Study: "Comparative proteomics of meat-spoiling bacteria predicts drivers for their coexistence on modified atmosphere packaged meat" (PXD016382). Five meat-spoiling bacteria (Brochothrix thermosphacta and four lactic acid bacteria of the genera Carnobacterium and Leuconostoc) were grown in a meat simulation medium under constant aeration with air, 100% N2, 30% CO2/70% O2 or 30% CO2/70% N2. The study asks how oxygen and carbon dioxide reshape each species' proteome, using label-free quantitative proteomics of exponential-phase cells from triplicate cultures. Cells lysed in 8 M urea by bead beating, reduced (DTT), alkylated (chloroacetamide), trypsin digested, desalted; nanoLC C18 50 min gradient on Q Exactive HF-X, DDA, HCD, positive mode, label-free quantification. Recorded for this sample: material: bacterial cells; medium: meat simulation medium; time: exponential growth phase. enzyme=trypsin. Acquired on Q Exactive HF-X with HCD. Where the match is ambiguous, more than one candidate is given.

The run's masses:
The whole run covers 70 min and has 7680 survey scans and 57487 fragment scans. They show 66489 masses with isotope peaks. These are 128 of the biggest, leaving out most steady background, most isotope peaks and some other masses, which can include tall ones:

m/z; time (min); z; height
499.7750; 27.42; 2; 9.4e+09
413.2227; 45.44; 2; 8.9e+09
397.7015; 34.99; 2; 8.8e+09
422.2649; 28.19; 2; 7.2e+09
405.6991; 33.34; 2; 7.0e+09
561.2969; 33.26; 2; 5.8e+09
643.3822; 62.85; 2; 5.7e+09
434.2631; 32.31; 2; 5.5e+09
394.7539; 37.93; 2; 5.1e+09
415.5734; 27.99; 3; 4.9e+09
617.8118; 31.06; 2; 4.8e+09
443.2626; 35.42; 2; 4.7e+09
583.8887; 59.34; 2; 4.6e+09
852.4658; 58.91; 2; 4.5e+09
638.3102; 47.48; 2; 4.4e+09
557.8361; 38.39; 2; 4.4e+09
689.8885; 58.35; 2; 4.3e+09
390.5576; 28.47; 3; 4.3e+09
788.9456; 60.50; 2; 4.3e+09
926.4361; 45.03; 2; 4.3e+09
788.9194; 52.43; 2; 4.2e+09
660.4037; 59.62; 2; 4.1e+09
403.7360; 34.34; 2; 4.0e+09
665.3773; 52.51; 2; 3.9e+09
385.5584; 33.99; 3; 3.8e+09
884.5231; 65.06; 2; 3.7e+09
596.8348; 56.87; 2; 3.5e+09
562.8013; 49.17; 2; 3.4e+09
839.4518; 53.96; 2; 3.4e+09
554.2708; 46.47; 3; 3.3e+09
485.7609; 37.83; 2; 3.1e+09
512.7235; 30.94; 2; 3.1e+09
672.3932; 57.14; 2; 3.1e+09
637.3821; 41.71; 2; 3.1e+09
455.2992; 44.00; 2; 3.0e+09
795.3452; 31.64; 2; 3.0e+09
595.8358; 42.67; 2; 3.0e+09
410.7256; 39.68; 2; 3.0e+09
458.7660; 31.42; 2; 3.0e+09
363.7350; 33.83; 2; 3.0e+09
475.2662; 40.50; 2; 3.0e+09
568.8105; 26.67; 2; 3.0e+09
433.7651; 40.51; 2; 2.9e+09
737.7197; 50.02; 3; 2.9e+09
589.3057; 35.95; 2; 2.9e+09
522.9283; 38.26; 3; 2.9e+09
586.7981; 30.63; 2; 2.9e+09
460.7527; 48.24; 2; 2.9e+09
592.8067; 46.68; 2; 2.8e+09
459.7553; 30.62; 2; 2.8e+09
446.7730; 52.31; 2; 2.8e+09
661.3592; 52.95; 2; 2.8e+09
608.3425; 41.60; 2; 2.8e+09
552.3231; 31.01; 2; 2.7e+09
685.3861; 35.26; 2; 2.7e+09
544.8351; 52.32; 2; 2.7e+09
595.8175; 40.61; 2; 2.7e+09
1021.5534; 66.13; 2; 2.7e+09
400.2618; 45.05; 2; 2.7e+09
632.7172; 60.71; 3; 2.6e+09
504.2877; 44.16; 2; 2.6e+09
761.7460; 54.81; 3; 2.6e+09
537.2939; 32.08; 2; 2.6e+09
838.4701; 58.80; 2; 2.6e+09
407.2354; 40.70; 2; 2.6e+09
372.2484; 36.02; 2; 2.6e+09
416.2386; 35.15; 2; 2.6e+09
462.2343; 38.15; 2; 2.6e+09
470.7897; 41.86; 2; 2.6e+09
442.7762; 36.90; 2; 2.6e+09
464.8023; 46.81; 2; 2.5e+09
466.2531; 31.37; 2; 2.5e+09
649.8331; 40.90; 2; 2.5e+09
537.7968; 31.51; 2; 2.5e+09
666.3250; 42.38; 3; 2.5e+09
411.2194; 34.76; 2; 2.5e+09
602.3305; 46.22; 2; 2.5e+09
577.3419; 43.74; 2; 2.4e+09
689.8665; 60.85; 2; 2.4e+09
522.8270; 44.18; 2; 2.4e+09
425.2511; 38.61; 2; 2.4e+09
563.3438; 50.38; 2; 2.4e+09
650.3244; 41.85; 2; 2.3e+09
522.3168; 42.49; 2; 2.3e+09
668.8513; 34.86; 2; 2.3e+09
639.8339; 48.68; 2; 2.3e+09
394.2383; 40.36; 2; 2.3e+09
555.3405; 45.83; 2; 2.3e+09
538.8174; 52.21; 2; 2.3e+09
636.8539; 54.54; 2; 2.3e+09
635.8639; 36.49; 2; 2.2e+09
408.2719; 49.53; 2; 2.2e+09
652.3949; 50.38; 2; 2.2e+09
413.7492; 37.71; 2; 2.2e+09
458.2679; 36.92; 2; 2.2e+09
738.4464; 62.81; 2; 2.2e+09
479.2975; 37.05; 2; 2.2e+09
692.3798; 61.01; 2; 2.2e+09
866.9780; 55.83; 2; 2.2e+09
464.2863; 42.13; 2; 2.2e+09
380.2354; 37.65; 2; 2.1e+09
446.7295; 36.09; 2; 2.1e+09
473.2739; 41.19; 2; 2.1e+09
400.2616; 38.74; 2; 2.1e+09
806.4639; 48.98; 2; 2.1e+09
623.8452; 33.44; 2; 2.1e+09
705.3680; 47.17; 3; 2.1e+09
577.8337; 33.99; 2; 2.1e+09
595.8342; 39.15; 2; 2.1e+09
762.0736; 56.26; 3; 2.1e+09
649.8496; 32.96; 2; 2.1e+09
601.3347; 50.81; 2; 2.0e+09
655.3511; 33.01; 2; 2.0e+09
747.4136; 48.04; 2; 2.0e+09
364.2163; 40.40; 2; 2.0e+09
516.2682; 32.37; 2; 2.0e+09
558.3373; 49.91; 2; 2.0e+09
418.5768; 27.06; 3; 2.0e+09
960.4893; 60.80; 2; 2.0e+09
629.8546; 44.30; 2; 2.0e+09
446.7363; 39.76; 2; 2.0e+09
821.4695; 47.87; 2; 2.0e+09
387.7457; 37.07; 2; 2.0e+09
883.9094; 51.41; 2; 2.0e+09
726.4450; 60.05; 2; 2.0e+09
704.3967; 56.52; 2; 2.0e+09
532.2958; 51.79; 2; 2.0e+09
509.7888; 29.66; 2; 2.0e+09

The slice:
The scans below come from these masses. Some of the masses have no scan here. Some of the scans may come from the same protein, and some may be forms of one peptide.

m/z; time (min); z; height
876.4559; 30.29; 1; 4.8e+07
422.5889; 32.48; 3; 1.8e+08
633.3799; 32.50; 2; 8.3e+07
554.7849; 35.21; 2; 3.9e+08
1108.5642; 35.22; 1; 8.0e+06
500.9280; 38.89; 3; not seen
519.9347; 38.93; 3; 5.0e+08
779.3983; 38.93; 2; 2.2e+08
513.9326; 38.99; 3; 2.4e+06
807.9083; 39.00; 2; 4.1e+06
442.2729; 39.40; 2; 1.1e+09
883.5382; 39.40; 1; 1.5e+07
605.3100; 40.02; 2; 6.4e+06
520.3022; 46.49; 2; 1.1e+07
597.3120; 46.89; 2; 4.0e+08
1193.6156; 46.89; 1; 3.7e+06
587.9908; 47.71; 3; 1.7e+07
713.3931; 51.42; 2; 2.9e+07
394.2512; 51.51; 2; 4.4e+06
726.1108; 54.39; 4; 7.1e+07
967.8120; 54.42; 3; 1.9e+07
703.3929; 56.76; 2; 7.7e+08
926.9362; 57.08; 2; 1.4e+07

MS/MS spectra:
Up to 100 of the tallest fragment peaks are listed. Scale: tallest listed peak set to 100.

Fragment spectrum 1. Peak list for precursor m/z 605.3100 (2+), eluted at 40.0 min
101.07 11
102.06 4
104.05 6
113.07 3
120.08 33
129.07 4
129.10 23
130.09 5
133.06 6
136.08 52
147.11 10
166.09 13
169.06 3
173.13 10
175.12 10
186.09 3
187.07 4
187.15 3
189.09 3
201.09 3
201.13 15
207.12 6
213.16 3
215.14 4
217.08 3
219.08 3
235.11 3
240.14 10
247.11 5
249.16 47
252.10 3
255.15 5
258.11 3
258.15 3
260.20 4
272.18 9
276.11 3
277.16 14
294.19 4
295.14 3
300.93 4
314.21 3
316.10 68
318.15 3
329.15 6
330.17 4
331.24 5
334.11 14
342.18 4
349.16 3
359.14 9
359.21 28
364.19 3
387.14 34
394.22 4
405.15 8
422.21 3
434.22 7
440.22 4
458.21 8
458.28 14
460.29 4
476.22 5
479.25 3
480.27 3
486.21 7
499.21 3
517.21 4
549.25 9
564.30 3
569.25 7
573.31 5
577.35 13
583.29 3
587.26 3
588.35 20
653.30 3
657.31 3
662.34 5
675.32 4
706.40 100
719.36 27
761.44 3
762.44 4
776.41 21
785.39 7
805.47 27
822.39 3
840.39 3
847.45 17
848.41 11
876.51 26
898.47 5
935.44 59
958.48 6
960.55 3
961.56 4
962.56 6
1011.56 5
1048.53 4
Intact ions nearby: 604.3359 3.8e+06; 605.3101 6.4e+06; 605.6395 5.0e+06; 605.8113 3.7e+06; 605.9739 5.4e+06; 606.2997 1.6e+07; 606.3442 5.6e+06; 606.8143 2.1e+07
Proposed peptides:
  EGM[Oxidation]AVTFVSPR, probability 0.99
From: DEAD-box ATP-dependent RNA helicase CshA (cshA, A0A2X0QDV6)
Peaks accounted for:
a1: 102.06
imm. M: 104.05
imm. F: 120.08
b2-H2O: 169.06
y1: 175.12
b2: 187.07
y2-NH3: 255.15
y2: 272.18
internal GM[Oxidation]A: 276.11
b3-H2O: 316.10
internal M[Oxidation]AV: 318.15
b3: 334.11
y3-NH3: 342.18
y3: 359.21
b4-H2O: 387.14
b4: 405.15
b5-CH4SO: 440.22
y4: 458.28
b5-H2O: 486.21
precursor-CH4SO++: 573.31
b6-H2O: 587.26
y6: 706.40
y7: 805.47
y8: 876.51

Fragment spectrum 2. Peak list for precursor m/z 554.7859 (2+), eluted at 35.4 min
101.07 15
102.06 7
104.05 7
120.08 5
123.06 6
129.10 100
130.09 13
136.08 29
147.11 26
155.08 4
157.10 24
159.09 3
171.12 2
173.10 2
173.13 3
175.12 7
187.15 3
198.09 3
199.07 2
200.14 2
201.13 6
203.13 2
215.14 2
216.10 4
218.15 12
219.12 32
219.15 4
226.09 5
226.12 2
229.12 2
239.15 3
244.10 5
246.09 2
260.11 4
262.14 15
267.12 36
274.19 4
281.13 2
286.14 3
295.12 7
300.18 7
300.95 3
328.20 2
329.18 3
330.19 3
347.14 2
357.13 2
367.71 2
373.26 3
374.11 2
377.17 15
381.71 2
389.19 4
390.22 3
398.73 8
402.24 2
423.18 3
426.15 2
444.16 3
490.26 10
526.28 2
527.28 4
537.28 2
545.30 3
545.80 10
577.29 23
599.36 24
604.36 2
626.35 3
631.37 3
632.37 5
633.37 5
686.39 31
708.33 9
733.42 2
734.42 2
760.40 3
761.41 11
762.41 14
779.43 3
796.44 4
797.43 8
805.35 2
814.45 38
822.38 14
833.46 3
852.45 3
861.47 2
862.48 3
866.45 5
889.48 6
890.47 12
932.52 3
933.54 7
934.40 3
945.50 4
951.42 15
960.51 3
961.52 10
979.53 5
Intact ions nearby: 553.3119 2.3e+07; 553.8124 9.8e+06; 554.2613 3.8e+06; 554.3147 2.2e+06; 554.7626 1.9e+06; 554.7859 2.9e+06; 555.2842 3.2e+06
Proposed peptides:
  YMQSPEVVR, probability 0.99
From: DEAD-box ATP-dependent RNA helicase CshA (cshA, A0A2X0QDV6)
Peaks accounted for:
imm. Q: 101.07
imm. E: 102.06
imm. M: 104.05
imm. Y: 136.08
y1: 175.12
a2: 267.12
y2: 274.19
b2: 295.12
y5++: 300.18
internal MQS: 347.14
y3: 373.26
y7-H2O++: 398.73
b3: 423.18
y5: 599.36
y6: 686.39
y7-H2O: 796.44
y7-NH3: 797.43
y7: 814.45
y8: 945.50

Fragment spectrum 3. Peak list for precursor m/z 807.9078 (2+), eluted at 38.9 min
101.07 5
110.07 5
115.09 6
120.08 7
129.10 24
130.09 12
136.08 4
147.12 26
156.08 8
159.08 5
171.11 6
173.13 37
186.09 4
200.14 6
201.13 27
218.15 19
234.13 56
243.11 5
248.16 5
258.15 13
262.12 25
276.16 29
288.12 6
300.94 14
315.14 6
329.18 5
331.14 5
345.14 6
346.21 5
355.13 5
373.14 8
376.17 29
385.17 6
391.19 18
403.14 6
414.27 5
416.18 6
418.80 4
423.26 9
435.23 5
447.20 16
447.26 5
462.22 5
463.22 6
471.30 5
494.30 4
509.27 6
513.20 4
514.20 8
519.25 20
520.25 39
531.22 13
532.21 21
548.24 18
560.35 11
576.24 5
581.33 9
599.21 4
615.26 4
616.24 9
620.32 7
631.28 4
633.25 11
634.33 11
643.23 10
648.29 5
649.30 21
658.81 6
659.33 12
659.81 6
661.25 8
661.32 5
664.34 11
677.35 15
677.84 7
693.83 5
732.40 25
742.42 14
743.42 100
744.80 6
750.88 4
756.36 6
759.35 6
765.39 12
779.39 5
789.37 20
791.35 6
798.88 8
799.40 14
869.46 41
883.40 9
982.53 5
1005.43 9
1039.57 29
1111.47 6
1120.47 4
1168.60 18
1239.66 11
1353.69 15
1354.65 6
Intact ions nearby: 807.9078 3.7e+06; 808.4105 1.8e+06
Proposed peptides:
  [Carbamidomethyl]-GFNAEGIHGDLTQAK, probability 0.70
  other, probability 0.30
From: DEAD-box ATP-dependent RNA helicase CshA (cshA, A0A2X0QDV6), if the peptide is right
Peaks accounted for:
imm. Q: 101.07
imm. H: 110.07
imm. F: 120.08
y1-H2O: 129.10
y1-NH3: 130.09
y1: 147.12
y2-H2O: 200.14
y2-NH3: 201.13
y2: 218.15
a2: 234.13
b2: 262.12
internal NAE: 315.14
y3-NH3: 329.18
y3: 346.21
b3: 376.17
y8++: 435.23
b4: 447.20
y4: 447.26
y5: 560.35
b5: 576.24
b6-H2O: 615.26
b6-NH3: 616.24
y12++: 620.32
y13++: 677.35
y7: 732.40
y14++: 750.88
precursor-NH3++: 799.40
y8: 869.46
b8: 883.40
y9: 982.53
y10: 1039.57
y11: 1168.60
y12: 1239.66
y13: 1353.69

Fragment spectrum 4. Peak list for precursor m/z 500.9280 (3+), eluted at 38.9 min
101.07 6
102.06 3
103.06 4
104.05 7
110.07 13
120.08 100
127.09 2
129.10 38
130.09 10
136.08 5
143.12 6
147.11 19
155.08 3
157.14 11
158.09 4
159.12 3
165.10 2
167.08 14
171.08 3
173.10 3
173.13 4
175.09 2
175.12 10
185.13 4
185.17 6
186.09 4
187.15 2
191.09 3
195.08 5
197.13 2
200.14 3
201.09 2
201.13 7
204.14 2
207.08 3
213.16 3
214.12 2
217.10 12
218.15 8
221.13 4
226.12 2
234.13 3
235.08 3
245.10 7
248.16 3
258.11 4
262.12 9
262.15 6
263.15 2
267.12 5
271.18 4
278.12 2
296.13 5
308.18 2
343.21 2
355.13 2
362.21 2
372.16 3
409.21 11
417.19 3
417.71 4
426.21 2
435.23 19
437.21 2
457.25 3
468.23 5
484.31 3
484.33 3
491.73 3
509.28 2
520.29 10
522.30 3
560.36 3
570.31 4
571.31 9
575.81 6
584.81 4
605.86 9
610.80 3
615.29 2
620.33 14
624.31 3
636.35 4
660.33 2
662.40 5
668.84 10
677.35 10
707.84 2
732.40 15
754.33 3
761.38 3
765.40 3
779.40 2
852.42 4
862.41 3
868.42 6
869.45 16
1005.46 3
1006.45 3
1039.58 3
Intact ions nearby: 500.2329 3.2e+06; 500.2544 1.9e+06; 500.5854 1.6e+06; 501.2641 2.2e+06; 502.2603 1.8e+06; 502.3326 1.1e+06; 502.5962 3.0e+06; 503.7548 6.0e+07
Proposed peptides:
  FNAEGIHGDLTQAK, probability 0.99
From: DEAD-box ATP-dependent RNA helicase CshA (cshA, A0A2X0QDV6)
Peaks accounted for:
imm. Q: 101.07
imm. E: 102.06
imm. H: 110.07
imm. F: 120.08
y1-H2O: 129.10
y1-NH3: 130.09
y1: 147.11
internal NA-CO: 158.09
internal AE-CO: 173.10
internal NA: 186.09
y2-H2O: 200.14
internal AE: 201.09
y2-NH3: 201.13
y2: 218.15
a2: 234.13
b2-NH3: 245.10
internal AEG: 258.11
b2: 262.12
internal GIH: 308.18
internal LTQ: 343.21
internal NAEG: 372.16
y8++: 435.23
y10++: 520.29
y11-H2O++: 575.81
y11++: 584.81
b6-NH3: 615.29
y12++: 620.33
y13-NH3++: 668.84
y13++: 677.35
y7: 732.40
y10: 1039.58

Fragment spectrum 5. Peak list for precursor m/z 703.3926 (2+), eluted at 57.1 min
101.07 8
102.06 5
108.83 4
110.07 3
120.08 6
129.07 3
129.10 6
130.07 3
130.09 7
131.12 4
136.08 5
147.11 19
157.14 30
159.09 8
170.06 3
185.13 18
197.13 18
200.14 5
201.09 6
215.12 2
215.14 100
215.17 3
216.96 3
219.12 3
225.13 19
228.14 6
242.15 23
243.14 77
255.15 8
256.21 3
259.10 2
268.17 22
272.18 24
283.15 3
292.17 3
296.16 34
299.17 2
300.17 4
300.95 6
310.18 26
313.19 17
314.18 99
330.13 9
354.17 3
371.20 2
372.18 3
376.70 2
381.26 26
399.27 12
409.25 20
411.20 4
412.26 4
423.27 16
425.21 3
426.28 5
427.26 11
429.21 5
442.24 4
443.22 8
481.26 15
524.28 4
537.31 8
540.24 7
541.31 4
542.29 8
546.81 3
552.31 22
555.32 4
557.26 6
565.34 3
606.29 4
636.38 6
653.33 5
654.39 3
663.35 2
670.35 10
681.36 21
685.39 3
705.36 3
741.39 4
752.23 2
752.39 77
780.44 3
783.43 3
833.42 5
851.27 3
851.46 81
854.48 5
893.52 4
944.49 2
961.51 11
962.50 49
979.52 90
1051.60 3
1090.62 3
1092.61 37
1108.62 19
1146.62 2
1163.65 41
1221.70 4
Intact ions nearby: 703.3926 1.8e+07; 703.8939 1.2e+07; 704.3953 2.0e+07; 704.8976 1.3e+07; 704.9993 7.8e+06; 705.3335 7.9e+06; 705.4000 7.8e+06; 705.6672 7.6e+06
Proposed peptides:
  ELAIQVAEELYK, probability 0.99
From: DEAD-box ATP-dependent RNA helicase CshA (cshA, A0A2X0QDV6)
Peaks accounted for:
imm. Q: 101.07
a1: 102.06
y1-H2O: 129.10
y1-NH3: 130.09
imm. Y: 136.08
y1: 147.11
internal LA-CO: 157.14
internal LA: 185.13
internal QV-CO: 200.14
internal AE: 201.09
a2: 215.14
b2-H2O: 225.13
internal QV: 228.14
internal IQ: 242.15
b2: 243.14
internal EE: 259.10
y2-H2O: 292.17
b3-H2O: 296.16
internal QVA: 299.17
y2: 310.18
internal AIQ: 313.19
b3: 314.18
internal AEE: 330.13
internal EEL-H2O: 354.17
internal EEL: 372.18
y6++: 376.70
a4: 399.27
b4-H2O: 409.25
internal AIQV: 412.26
y3: 423.27
b4: 427.26
internal AEEL: 443.22
y8-H2O++: 481.26
b5-H2O: 537.31
y9++: 546.81
y4: 552.31
b5: 555.32
b6-H2O: 636.38
b6: 654.39
y5-H2O: 663.35
y5: 681.36
y6: 752.39
y7: 851.46
b8: 854.48
y8-H2O: 961.51
y8-NH3: 962.50
y8: 979.52
y9: 1092.61
y10-NH3: 1146.62
y10: 1163.65

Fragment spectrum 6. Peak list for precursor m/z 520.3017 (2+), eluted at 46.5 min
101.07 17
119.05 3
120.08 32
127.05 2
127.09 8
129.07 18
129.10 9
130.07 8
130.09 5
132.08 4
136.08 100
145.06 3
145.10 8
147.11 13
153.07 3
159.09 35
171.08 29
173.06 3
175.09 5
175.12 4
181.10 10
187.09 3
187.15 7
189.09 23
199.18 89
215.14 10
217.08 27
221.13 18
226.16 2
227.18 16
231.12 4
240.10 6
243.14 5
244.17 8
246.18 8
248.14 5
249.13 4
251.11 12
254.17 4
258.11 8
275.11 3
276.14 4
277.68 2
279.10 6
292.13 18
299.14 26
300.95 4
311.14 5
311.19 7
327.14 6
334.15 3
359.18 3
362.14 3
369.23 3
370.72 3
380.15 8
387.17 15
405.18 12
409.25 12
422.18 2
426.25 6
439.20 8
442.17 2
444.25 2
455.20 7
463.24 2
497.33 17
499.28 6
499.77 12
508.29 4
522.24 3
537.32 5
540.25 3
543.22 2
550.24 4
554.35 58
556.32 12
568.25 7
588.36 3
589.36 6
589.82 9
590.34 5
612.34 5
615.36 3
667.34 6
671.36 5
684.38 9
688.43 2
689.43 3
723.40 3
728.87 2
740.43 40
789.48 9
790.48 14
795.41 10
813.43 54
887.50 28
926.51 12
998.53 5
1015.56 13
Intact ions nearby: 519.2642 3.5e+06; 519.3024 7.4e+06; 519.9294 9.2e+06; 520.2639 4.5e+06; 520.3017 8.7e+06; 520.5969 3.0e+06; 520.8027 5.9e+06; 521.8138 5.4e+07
Proposed peptides:
  LIEQFYVK, probability 0.99
From: DEAD-box ATP-dependent RNA helicase CshA (cshA, A0A2X0QDV6)
Peaks accounted for:
imm. Q: 101.07
imm. F: 120.08
y1-H2O: 129.10
y1-NH3: 130.09
imm. Y: 136.08
y1: 147.11
a2: 199.18
b2: 227.18
y2: 246.18
internal EQF-H2O: 387.17
internal EQF: 405.18
y3: 409.25
internal QFY: 439.20
y4: 556.32
internal EQFY: 568.25
y5: 684.38
y6-H2O: 795.41
y6: 813.43
y7: 926.51

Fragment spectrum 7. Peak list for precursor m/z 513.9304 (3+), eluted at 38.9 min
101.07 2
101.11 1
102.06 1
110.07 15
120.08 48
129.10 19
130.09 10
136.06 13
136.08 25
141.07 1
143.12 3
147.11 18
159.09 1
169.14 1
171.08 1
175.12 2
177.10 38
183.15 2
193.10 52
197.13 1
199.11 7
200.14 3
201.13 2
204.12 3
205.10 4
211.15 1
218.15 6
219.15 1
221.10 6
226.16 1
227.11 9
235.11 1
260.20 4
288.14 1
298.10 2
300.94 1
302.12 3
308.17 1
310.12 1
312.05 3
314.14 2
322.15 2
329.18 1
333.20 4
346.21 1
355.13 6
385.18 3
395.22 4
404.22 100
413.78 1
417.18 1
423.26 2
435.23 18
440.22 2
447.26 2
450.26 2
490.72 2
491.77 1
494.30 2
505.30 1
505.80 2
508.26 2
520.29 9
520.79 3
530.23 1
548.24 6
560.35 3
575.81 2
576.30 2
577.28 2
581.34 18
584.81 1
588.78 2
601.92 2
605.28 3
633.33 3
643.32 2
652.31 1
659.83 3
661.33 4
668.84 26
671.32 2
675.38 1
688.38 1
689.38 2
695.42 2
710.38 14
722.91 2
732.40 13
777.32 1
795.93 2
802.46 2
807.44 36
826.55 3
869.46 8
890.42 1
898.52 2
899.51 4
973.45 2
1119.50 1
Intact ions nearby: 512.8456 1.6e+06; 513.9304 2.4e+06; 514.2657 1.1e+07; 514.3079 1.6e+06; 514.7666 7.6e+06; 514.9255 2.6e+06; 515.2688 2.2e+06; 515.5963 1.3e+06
Compared with scan 4, the neutral mass is about 39.01 Da heavier. Shared peaks include that scan's y1, y2, y7 and y8++.
Proposed peptides:
  GFNAE[Dehydrated]GIHGDLTQAK, probability 0.85
  other, probability 0.15
From: DEAD-box ATP-dependent RNA helicase CshA (cshA, A0A2X0QDV6)
Peaks accounted for:
imm. Q: 101.07
imm. K: 101.11
imm. H: 110.07
imm. F: 120.08
y1-H2O: 129.10
y1-NH3: 130.09
y1: 147.11
a2: 177.10
y2-H2O: 200.14
y2-NH3: 201.13
b2: 205.10
y2: 218.15
b3-NH3: 302.12
internal GIH: 308.17
internal HGD: 310.12
y3-NH3: 329.18
y3: 346.21
y8++: 435.23
y4: 447.26
b10++: 490.72
y9++: 491.77
precursor-NH3+++: 508.26
y5: 560.35
y11++: 575.81
b12-H2O++: 588.78
y13-NH3++: 659.83
b7: 671.32
y6: 675.38
y7: 732.40
y8: 869.46

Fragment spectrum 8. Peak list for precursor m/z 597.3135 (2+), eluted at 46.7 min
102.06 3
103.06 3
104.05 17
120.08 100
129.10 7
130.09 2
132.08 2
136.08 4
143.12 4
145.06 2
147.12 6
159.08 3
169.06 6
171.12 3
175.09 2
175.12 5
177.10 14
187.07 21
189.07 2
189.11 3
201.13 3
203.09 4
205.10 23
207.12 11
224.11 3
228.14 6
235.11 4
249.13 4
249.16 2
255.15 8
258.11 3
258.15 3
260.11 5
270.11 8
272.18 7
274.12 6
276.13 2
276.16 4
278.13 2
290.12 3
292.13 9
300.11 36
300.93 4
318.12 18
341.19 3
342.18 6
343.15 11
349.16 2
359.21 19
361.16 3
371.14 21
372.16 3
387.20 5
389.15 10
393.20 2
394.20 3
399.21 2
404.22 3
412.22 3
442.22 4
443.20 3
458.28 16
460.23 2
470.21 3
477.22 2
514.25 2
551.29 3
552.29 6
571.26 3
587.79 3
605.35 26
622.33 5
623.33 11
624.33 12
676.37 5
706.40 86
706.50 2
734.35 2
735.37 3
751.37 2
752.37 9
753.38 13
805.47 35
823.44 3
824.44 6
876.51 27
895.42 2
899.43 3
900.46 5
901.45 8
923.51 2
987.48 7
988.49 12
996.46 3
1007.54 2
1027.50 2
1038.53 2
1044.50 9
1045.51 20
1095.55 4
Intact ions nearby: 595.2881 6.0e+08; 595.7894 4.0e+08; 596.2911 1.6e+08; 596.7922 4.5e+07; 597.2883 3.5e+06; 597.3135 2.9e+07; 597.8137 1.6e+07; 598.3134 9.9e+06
Against scan 1, the neutral mass is about 15.99 Da lighter. Shared peaks include scan 1's b2, y1, y2, y3, y4, y6, y7 and y8. Shifted by that mass: scan 1's b3 to 318.12, b4 to 389.15.
Proposed peptides:
  EGMAVTFVSPR, probability 0.99
From: DEAD-box ATP-dependent RNA helicase CshA (cshA, A0A2X0QDV6)
Peaks accounted for:
a1: 102.06
imm. M: 104.05
imm. F: 120.08
internal AV-CO: 143.12
a2: 159.08
b2-H2O: 169.06
internal AV: 171.12
internal MA-CO: 175.09
y1: 175.12
b2: 187.07
internal GM: 189.07
internal VT: 201.13
internal MA: 203.09
internal TF: 249.13
y2-NH3: 255.15
internal GMA: 260.11
y2: 272.18
a3: 290.12
b3-H2O: 300.11
b3: 318.12
y3-NH3: 342.18
y3: 359.21
a4: 361.16
b4-H2O: 371.14
b4: 389.15
y4: 458.28
b5-H2O: 470.21
b6-H2O: 571.26
y5: 605.35
y6: 706.40
y7: 805.47
y8: 876.51
y9: 1007.54

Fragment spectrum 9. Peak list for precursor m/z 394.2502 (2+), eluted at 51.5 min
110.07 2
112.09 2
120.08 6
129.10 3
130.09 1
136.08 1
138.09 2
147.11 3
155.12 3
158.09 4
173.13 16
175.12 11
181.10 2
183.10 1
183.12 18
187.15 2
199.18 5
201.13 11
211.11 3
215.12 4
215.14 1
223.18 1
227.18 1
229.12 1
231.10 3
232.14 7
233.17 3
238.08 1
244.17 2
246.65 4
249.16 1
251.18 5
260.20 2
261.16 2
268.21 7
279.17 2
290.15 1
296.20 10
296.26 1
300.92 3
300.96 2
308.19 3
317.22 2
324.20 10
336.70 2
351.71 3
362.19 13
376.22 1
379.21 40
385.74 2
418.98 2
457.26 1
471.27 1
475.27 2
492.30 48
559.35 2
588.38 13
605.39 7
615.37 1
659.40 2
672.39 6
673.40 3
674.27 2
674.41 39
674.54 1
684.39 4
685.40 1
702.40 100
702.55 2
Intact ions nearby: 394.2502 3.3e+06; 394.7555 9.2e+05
Proposed peptides:
  LS[Dehydrated]IIFGR, probability 0.90
From: DEAD-box ATP-dependent RNA helicase CshA (cshA, A0A2X0QDV6)
Peaks accounted for:
imm. R-NH3: 112.09
imm. F: 120.08
a2: 155.12
y1-NH3: 158.09
y1: 175.12
b2: 183.12
internal II-CO: 199.18
y2-NH3: 215.12
internal II: 227.18
y2: 232.14
internal IF-CO: 233.17
y4++: 246.65
internal IF: 261.16
a3: 268.21
b3: 296.20
y3-NH3: 362.19
y3: 379.21
precursor-NH3++: 385.74
y4-NH3: 475.27
y4: 492.30
y5: 605.39
y6: 674.41

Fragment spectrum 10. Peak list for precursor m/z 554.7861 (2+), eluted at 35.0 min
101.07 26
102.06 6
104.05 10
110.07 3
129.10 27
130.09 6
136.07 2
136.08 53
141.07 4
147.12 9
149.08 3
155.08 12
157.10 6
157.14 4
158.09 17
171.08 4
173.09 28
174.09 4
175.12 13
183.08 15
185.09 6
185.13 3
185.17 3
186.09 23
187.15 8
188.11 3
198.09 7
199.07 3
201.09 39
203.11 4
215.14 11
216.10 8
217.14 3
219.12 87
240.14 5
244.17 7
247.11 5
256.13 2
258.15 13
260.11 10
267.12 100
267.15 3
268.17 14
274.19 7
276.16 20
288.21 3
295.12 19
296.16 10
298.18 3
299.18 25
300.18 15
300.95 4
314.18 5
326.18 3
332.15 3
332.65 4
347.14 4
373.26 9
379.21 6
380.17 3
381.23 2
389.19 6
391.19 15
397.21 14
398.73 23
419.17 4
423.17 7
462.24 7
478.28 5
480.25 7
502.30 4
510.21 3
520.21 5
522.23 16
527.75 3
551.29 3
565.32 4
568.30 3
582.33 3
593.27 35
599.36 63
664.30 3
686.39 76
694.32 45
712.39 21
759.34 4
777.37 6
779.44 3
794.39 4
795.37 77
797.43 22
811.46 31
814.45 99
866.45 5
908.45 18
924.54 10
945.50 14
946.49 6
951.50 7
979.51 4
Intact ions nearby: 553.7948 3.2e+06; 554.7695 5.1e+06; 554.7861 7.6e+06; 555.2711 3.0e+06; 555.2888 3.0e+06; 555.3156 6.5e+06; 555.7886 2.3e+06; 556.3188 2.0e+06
The same precursor as scan 2 and at about the same time. The peaks in common include that scan's y1, y2, y3, y5, y5++, y6, y7 and y8.
Proposed peptides:
  YMQSPEVVR, probability 0.99
From: DEAD-box ATP-dependent RNA helicase CshA (cshA, A0A2X0QDV6)
Peaks accounted for:
imm. Q: 101.07
imm. E: 102.06
imm. M: 104.05
imm. Y: 136.08
y1-NH3: 158.09
y1: 175.12
a2: 267.12
y2: 274.19
b2: 295.12
y5++: 300.18
internal PEV: 326.18
internal MQS: 347.14
y3: 373.26
y7-H2O++: 398.73
b3: 423.17
y4: 502.30
b4: 510.21
y5-NH3: 582.33
y5: 599.36
y6: 686.39
y7-NH3: 797.43
y7: 814.45
y8: 945.50
Probable co-eluting peptide: EAITTAMDEK [z=2] - y1 147.12, b2 201.09, y2 276.16, b3 314.18, y3 391.19, y4 522.23, y5 593.27, y6 694.32, y7 795.37, y8 908.45

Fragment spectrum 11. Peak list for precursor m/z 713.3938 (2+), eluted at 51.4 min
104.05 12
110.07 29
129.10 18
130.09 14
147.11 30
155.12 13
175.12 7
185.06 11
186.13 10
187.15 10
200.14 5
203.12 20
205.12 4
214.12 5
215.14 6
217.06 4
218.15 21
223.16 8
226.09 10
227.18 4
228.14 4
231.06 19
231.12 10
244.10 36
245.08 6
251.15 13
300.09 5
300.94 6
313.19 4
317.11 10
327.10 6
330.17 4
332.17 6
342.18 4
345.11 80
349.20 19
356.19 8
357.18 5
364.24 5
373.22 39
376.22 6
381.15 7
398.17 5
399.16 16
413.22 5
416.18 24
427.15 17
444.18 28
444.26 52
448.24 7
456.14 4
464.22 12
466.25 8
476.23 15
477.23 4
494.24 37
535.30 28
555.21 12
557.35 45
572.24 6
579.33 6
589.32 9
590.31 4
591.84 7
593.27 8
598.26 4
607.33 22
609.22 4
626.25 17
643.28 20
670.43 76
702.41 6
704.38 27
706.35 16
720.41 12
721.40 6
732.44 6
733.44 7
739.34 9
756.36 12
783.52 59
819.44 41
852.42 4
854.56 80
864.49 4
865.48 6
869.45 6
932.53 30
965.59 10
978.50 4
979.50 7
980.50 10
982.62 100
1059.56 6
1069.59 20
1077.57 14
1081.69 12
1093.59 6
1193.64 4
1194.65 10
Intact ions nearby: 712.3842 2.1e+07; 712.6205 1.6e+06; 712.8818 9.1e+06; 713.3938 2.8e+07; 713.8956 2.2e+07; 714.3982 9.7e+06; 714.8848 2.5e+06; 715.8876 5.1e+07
Proposed peptides:
  N[Deamidated]DNVQAIIIAPTR, probability 0.80
  other, probability 0.20
From: DEAD-box ATP-dependent RNA helicase CshA (cshA, A0A2X0QDV6), if the peptide is right
Peaks accounted for:
y1: 175.12
internal NV-CO: 186.13
internal VQ-CO: 200.14
internal NV: 214.12
internal II: 227.18
internal VQ: 228.14
b2: 231.06
internal QAI: 313.19
a3: 317.11
b3-H2O: 327.10
internal NVQ: 342.18
b3: 345.11
y3-NH3: 356.19
y3: 373.22
internal NVQA: 413.22
a4: 416.18
b4-NH3: 427.15
b4: 444.18
y4: 444.26
b5-NH3: 555.21
y5: 557.35
b5: 572.24
b6-NH3: 626.25
b6: 643.28
y6: 670.43
b7-NH3: 739.34
b7: 756.36
y7: 783.52
b8-NH3: 852.42
y8: 854.56
b8: 869.45
y9-NH3: 965.59
y9: 982.62
y10: 1081.69

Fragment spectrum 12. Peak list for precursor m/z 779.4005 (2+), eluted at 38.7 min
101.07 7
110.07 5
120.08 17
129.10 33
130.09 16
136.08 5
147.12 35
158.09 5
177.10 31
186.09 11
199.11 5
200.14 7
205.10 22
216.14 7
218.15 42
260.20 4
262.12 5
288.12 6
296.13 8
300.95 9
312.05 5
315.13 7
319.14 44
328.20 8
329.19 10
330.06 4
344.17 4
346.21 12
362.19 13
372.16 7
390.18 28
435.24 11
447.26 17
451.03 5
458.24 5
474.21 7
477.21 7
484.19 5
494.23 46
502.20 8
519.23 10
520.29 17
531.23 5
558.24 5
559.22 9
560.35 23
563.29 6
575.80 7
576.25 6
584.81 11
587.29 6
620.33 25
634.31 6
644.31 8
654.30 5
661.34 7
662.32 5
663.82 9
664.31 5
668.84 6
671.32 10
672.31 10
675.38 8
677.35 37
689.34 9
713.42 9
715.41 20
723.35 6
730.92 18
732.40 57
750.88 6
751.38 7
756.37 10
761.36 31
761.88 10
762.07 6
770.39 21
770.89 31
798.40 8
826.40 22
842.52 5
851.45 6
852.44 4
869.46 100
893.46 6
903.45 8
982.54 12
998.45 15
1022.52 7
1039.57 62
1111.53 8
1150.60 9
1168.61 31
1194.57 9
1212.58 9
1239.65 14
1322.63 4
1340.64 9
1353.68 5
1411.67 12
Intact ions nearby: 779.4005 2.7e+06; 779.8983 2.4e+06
Relative to scan 7, this peptide measures about 18.02 Da heavier. Shared peaks include that scan's y1, y2, y3, y4, y5, y6, y7 and y8. Shifted by that mass, divided by the ion's charge: scan 7's b7 to 689.34, y11++ to 584.81.
Proposed peptides:
  GFNAEGIHGDLTQAK, probability 0.99
From: DEAD-box ATP-dependent RNA helicase CshA (cshA, A0A2X0QDV6)
Peaks accounted for:
imm. Q: 101.07
imm. H: 110.07
imm. F: 120.08
y1-H2O: 129.10
y1-NH3: 130.09
y1: 147.12
internal NA-CO: 158.09
a2: 177.10
internal NA: 186.09
y2-H2O: 200.14
b2: 205.10
y2: 218.15
internal FN: 262.12
internal NAE: 315.13
b3: 319.14
y3-H2O: 328.20
y3-NH3: 329.19
y3: 346.21
a4: 362.19
internal NAEG: 372.16
b4: 390.18
y4: 447.26
b5-NH3: 502.20
b5: 519.23
y10++: 520.29
b6-H2O: 558.24
b6-NH3: 559.22
y5: 560.35
y11-H2O++: 575.80
b6: 576.25
y11++: 584.81
y12++: 620.33
a7: 661.34
b13-NH3++: 662.32
y13-NH3++: 668.84
b7-H2O: 671.32
b7-NH3: 672.31
y6: 675.38
y13++: 677.35
b7: 689.34
y7: 732.40
y14++: 750.88
y14++ 13C: 751.38
precursor-H2O++: 770.39
precursor-NH3++: 770.89
a8: 798.40
b8: 826.40
y8-H2O: 851.45
y8-NH3: 852.44
y8: 869.46
y9: 982.54
b10: 998.45
y10: 1039.57
b11: 1111.53
y11-H2O: 1150.60
y11: 1168.61
b12-H2O: 1194.57
b12: 1212.58
y12: 1239.65
b13-H2O: 1322.63
b13: 1340.64
y13: 1353.68
b14: 1411.67

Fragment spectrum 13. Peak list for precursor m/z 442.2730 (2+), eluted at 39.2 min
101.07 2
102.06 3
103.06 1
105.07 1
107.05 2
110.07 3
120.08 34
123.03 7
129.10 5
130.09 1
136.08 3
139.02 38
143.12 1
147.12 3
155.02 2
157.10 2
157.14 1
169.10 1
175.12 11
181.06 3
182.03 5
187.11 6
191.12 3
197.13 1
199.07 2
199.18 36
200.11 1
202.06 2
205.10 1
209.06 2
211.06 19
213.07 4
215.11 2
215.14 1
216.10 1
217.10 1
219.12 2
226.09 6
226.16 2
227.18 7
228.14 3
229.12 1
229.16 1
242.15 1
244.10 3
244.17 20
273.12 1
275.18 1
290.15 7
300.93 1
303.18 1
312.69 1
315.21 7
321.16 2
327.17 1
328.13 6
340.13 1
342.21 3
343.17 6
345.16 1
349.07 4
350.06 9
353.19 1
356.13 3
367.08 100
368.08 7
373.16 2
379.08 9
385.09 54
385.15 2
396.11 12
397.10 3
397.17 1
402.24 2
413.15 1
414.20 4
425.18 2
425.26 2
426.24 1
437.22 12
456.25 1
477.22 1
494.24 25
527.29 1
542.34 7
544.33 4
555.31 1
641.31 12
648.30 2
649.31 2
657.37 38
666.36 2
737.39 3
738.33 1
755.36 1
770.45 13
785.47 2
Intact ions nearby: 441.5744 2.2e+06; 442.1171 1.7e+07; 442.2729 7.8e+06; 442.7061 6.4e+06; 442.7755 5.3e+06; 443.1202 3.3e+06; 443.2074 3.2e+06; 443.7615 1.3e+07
Proposed peptides:
  LLDVQAPK, probability 0.99
From: DEAD-box ATP-dependent RNA helicase CshA (cshA, A0A2X0QDV6)
Peaks accounted for:
imm. Q: 101.07
y1-H2O: 129.10
y1-NH3: 130.09
y1: 147.12
a2: 199.18
y2-H2O: 226.16
b2: 227.18
y2: 244.17
y3: 315.21
b3: 342.21
internal DVQ: 343.17
internal DVQA: 414.20
y4-H2O: 425.26
y4-NH3: 426.24
internal LDVQ: 456.25
y5: 542.34
y6: 657.37
y7: 770.45

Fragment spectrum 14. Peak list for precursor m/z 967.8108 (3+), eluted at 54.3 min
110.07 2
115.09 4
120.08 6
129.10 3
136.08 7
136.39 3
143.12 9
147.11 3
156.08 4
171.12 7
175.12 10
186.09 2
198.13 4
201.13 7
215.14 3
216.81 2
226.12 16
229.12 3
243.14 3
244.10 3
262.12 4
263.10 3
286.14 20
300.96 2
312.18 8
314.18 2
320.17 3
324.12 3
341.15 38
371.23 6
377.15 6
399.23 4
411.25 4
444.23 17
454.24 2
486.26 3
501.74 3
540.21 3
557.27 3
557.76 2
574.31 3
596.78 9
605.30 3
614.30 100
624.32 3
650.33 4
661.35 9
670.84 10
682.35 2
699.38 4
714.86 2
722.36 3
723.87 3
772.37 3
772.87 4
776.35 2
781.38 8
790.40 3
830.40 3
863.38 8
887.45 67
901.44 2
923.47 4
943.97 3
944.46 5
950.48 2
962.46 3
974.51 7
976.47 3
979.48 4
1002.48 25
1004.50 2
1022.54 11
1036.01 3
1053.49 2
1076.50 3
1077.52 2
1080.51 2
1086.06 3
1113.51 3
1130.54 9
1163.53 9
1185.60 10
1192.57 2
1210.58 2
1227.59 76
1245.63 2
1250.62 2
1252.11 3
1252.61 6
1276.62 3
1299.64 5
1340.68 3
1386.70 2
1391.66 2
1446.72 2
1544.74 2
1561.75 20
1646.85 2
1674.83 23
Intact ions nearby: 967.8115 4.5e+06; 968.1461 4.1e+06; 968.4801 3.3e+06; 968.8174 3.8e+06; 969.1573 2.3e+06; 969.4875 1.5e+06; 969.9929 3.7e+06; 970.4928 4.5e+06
Proposed peptides:
  GLDISNVSHVYNFDIPQDPESYVHR, probability 0.99
From: DEAD-box ATP-dependent RNA helicase CshA (cshA, A0A2X0QDV6)
Peaks accounted for:
imm. H: 110.07
imm. F: 120.08
imm. Y: 136.08
a2: 143.12
b2: 171.12
y1: 175.12
internal PQ-CO: 198.13
internal IS: 201.13
internal PQ: 226.12
internal LD: 229.12
internal QD: 244.10
internal NF: 262.12
internal FD: 263.10
b3: 286.14
y2: 312.18
internal PQD: 341.15
a4: 371.23
internal NFD: 377.15
b4: 399.23
y3: 411.25
y7++: 444.23
internal DIPQ: 454.24
b5: 486.26
y8++: 501.74
internal YNFD: 540.21
y9-NH3++: 557.27
y4: 574.31
y10-H2O++: 605.30
y10++: 614.30
b12++: 650.33
y5: 661.35
y11++: 670.84
b7-NH3: 682.35
b7: 699.38
b13-H2O++: 714.86
b13++: 723.87
b14-NH3++: 772.87
b14++: 781.38
y6: 790.40
y7: 887.45
b9: 923.47
b17++: 950.48
y8: 1002.48
b10: 1022.54
y9-NH3: 1113.51
y9: 1130.54
b11: 1185.60
y10-NH3: 1210.58
y10: 1227.59
y21++: 1252.11
y21++ 13C: 1252.61
b12: 1299.64
y11: 1340.68
b13: 1446.72
b14: 1561.75
a15: 1646.85
b15: 1674.83

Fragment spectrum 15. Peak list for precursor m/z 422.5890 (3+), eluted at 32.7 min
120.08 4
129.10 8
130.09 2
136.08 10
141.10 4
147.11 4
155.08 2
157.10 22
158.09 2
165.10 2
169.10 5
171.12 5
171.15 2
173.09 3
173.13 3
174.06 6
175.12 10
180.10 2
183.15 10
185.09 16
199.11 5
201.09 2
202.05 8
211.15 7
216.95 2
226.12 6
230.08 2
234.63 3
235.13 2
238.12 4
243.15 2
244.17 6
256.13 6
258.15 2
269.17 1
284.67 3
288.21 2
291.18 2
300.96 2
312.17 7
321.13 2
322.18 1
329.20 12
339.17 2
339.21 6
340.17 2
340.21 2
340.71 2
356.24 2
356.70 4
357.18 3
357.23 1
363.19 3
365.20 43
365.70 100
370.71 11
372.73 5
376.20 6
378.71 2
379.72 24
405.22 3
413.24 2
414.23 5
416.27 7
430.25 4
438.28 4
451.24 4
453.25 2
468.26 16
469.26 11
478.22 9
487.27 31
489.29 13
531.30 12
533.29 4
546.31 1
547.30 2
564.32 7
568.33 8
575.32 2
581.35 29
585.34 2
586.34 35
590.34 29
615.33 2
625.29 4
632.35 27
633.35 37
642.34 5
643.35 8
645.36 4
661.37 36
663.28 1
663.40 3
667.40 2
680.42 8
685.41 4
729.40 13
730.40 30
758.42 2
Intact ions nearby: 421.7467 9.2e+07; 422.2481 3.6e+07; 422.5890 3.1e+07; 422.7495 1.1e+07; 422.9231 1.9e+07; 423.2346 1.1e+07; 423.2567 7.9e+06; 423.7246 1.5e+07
Proposed peptides:
  KNPQIVVGTPGR, probability 0.99
From: DEAD-box ATP-dependent RNA helicase CshA (cshA, A0A2X0QDV6)
Peaks accounted for:
y1-NH3: 158.09
y3++: 165.10
y1: 175.12
b2-NH3: 226.12
b4++: 234.63
y5-H2O++: 235.13
internal GTP-H2O: 238.12
b2: 243.15
internal GTP: 256.13
internal VGT: 258.15
y6-H2O++: 284.67
b5++: 291.18
y3-NH3: 312.17
y3: 329.20
internal PQI: 339.21
internal NPQ: 340.17
b6++: 340.71
y4: 430.25
internal PQIV: 438.28
b4-NH3: 451.24
internal NPQI: 453.25
b4: 468.26
y5-H2O: 469.26
y5: 487.27
b5-NH3: 564.32
y6-H2O: 568.33
b5: 581.35
y6: 586.34
b6-NH3: 663.40
y7-H2O: 667.40
b6: 680.42
y7: 685.41
Probable co-eluting peptide: LPTDQIR [z=2] - b2 211.15, y2 288.21, y3 416.27, y4 531.30, y5 632.35, y6 729.40

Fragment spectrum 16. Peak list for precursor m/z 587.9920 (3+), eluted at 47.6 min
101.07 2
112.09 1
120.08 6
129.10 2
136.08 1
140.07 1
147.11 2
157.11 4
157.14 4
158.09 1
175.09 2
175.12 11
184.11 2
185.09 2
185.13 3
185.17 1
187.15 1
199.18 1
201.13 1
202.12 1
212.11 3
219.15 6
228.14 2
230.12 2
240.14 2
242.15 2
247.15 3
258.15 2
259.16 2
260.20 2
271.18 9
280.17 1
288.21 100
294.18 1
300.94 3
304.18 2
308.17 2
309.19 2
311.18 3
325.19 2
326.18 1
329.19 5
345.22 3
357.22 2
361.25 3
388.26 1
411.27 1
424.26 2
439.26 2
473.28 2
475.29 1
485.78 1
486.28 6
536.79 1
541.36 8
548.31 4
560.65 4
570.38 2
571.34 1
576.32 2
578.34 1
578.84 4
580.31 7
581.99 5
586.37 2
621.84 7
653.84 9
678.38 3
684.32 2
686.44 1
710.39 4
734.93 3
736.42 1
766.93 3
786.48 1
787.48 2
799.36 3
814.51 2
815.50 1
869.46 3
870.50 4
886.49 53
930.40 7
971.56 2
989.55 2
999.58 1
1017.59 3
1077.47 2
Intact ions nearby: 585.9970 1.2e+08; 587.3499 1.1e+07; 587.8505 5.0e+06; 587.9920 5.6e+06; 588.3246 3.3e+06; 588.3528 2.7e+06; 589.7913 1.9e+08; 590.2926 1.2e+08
Proposed peptides:
  QTLLFSATM[Oxidation]PDPIRR, probability 0.99
From: DEAD-box ATP-dependent RNA helicase CshA (cshA, A0A2X0QDV6)
Peaks accounted for:
a1: 101.07
imm. R-NH3: 112.09
imm. F: 120.08
y1-H2O: 157.11
y1-NH3: 158.09
y1: 175.12
a2: 202.12
b2-H2O: 212.11
b2: 230.12
y4++: 271.18
b3-H2O: 325.19
b3-NH3: 326.18
b4-NH3: 439.26
y9++: 536.79
y4: 541.36
y10-CH4SO++: 548.31
y10++: 580.31
precursor-H2O+++: 581.99
y11-CH4SO++: 621.84
y11++: 653.84
y12-CH4SO++: 678.38
y12++: 710.39
y13-CH4SO++: 734.93
y6-NH3: 736.42
y13++: 766.93

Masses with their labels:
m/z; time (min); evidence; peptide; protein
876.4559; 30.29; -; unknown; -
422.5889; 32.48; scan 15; KNPQIVVGTPGR; cshA
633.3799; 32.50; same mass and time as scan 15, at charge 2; KNPQIVVGTPGR; cshA
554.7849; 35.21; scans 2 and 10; YMQSPEVVR; cshA
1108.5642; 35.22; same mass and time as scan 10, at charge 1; YMQSPEVVR; cshA
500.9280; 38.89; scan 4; FNAEGIHGDLTQAK; cshA
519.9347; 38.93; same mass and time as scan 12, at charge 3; GFNAEGIHGDLTQAK; cshA
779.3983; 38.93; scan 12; GFNAEGIHGDLTQAK; cshA
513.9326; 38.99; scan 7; GFNAE[Dehydrated]GIHGDLTQAK; cshA
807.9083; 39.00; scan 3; [Carbamidomethyl]-GFNAEGIHGDLTQAK (uncertain); cshA, if the peptide is right
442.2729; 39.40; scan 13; LLDVQAPK; cshA
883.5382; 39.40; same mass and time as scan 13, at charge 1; LLDVQAPK; cshA
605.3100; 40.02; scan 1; EGM[Oxidation]AVTFVSPR; cshA
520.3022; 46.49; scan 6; LIEQFYVK; cshA
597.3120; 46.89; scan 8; EGMAVTFVSPR; cshA
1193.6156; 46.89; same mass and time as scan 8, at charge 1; EGMAVTFVSPR; cshA
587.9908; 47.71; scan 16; QTLLFSATM[Oxidation]PDPIRR; cshA
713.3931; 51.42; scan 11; N[Deamidated]DNVQAIIIAPTR (uncertain); cshA, if the peptide is right
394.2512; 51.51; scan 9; LS[Dehydrated]IIFGR; cshA
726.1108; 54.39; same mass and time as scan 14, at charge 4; GLDISNVSHVYNFDIPQDPESYVHR; cshA
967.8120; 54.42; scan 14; GLDISNVSHVYNFDIPQDPESYVHR; cshA
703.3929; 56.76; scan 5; ELAIQVAEELYK; cshA
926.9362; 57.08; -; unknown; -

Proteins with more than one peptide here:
- Scans 1, 2, 4, 5, 6, 7, 8, 9, 10, 12, 13, 14, 15 and 16: 11 peptides of DEAD-box ATP-dependent RNA helicase CshA (cshA, A0A2X0QDV6). These scans cover residues 81-92, 119-130, 177-191, 196-204, 214-221, 234-248, 264-278, 303-327 and 337-347 of its 516 residues. Scans 3 and 11 may belong here too.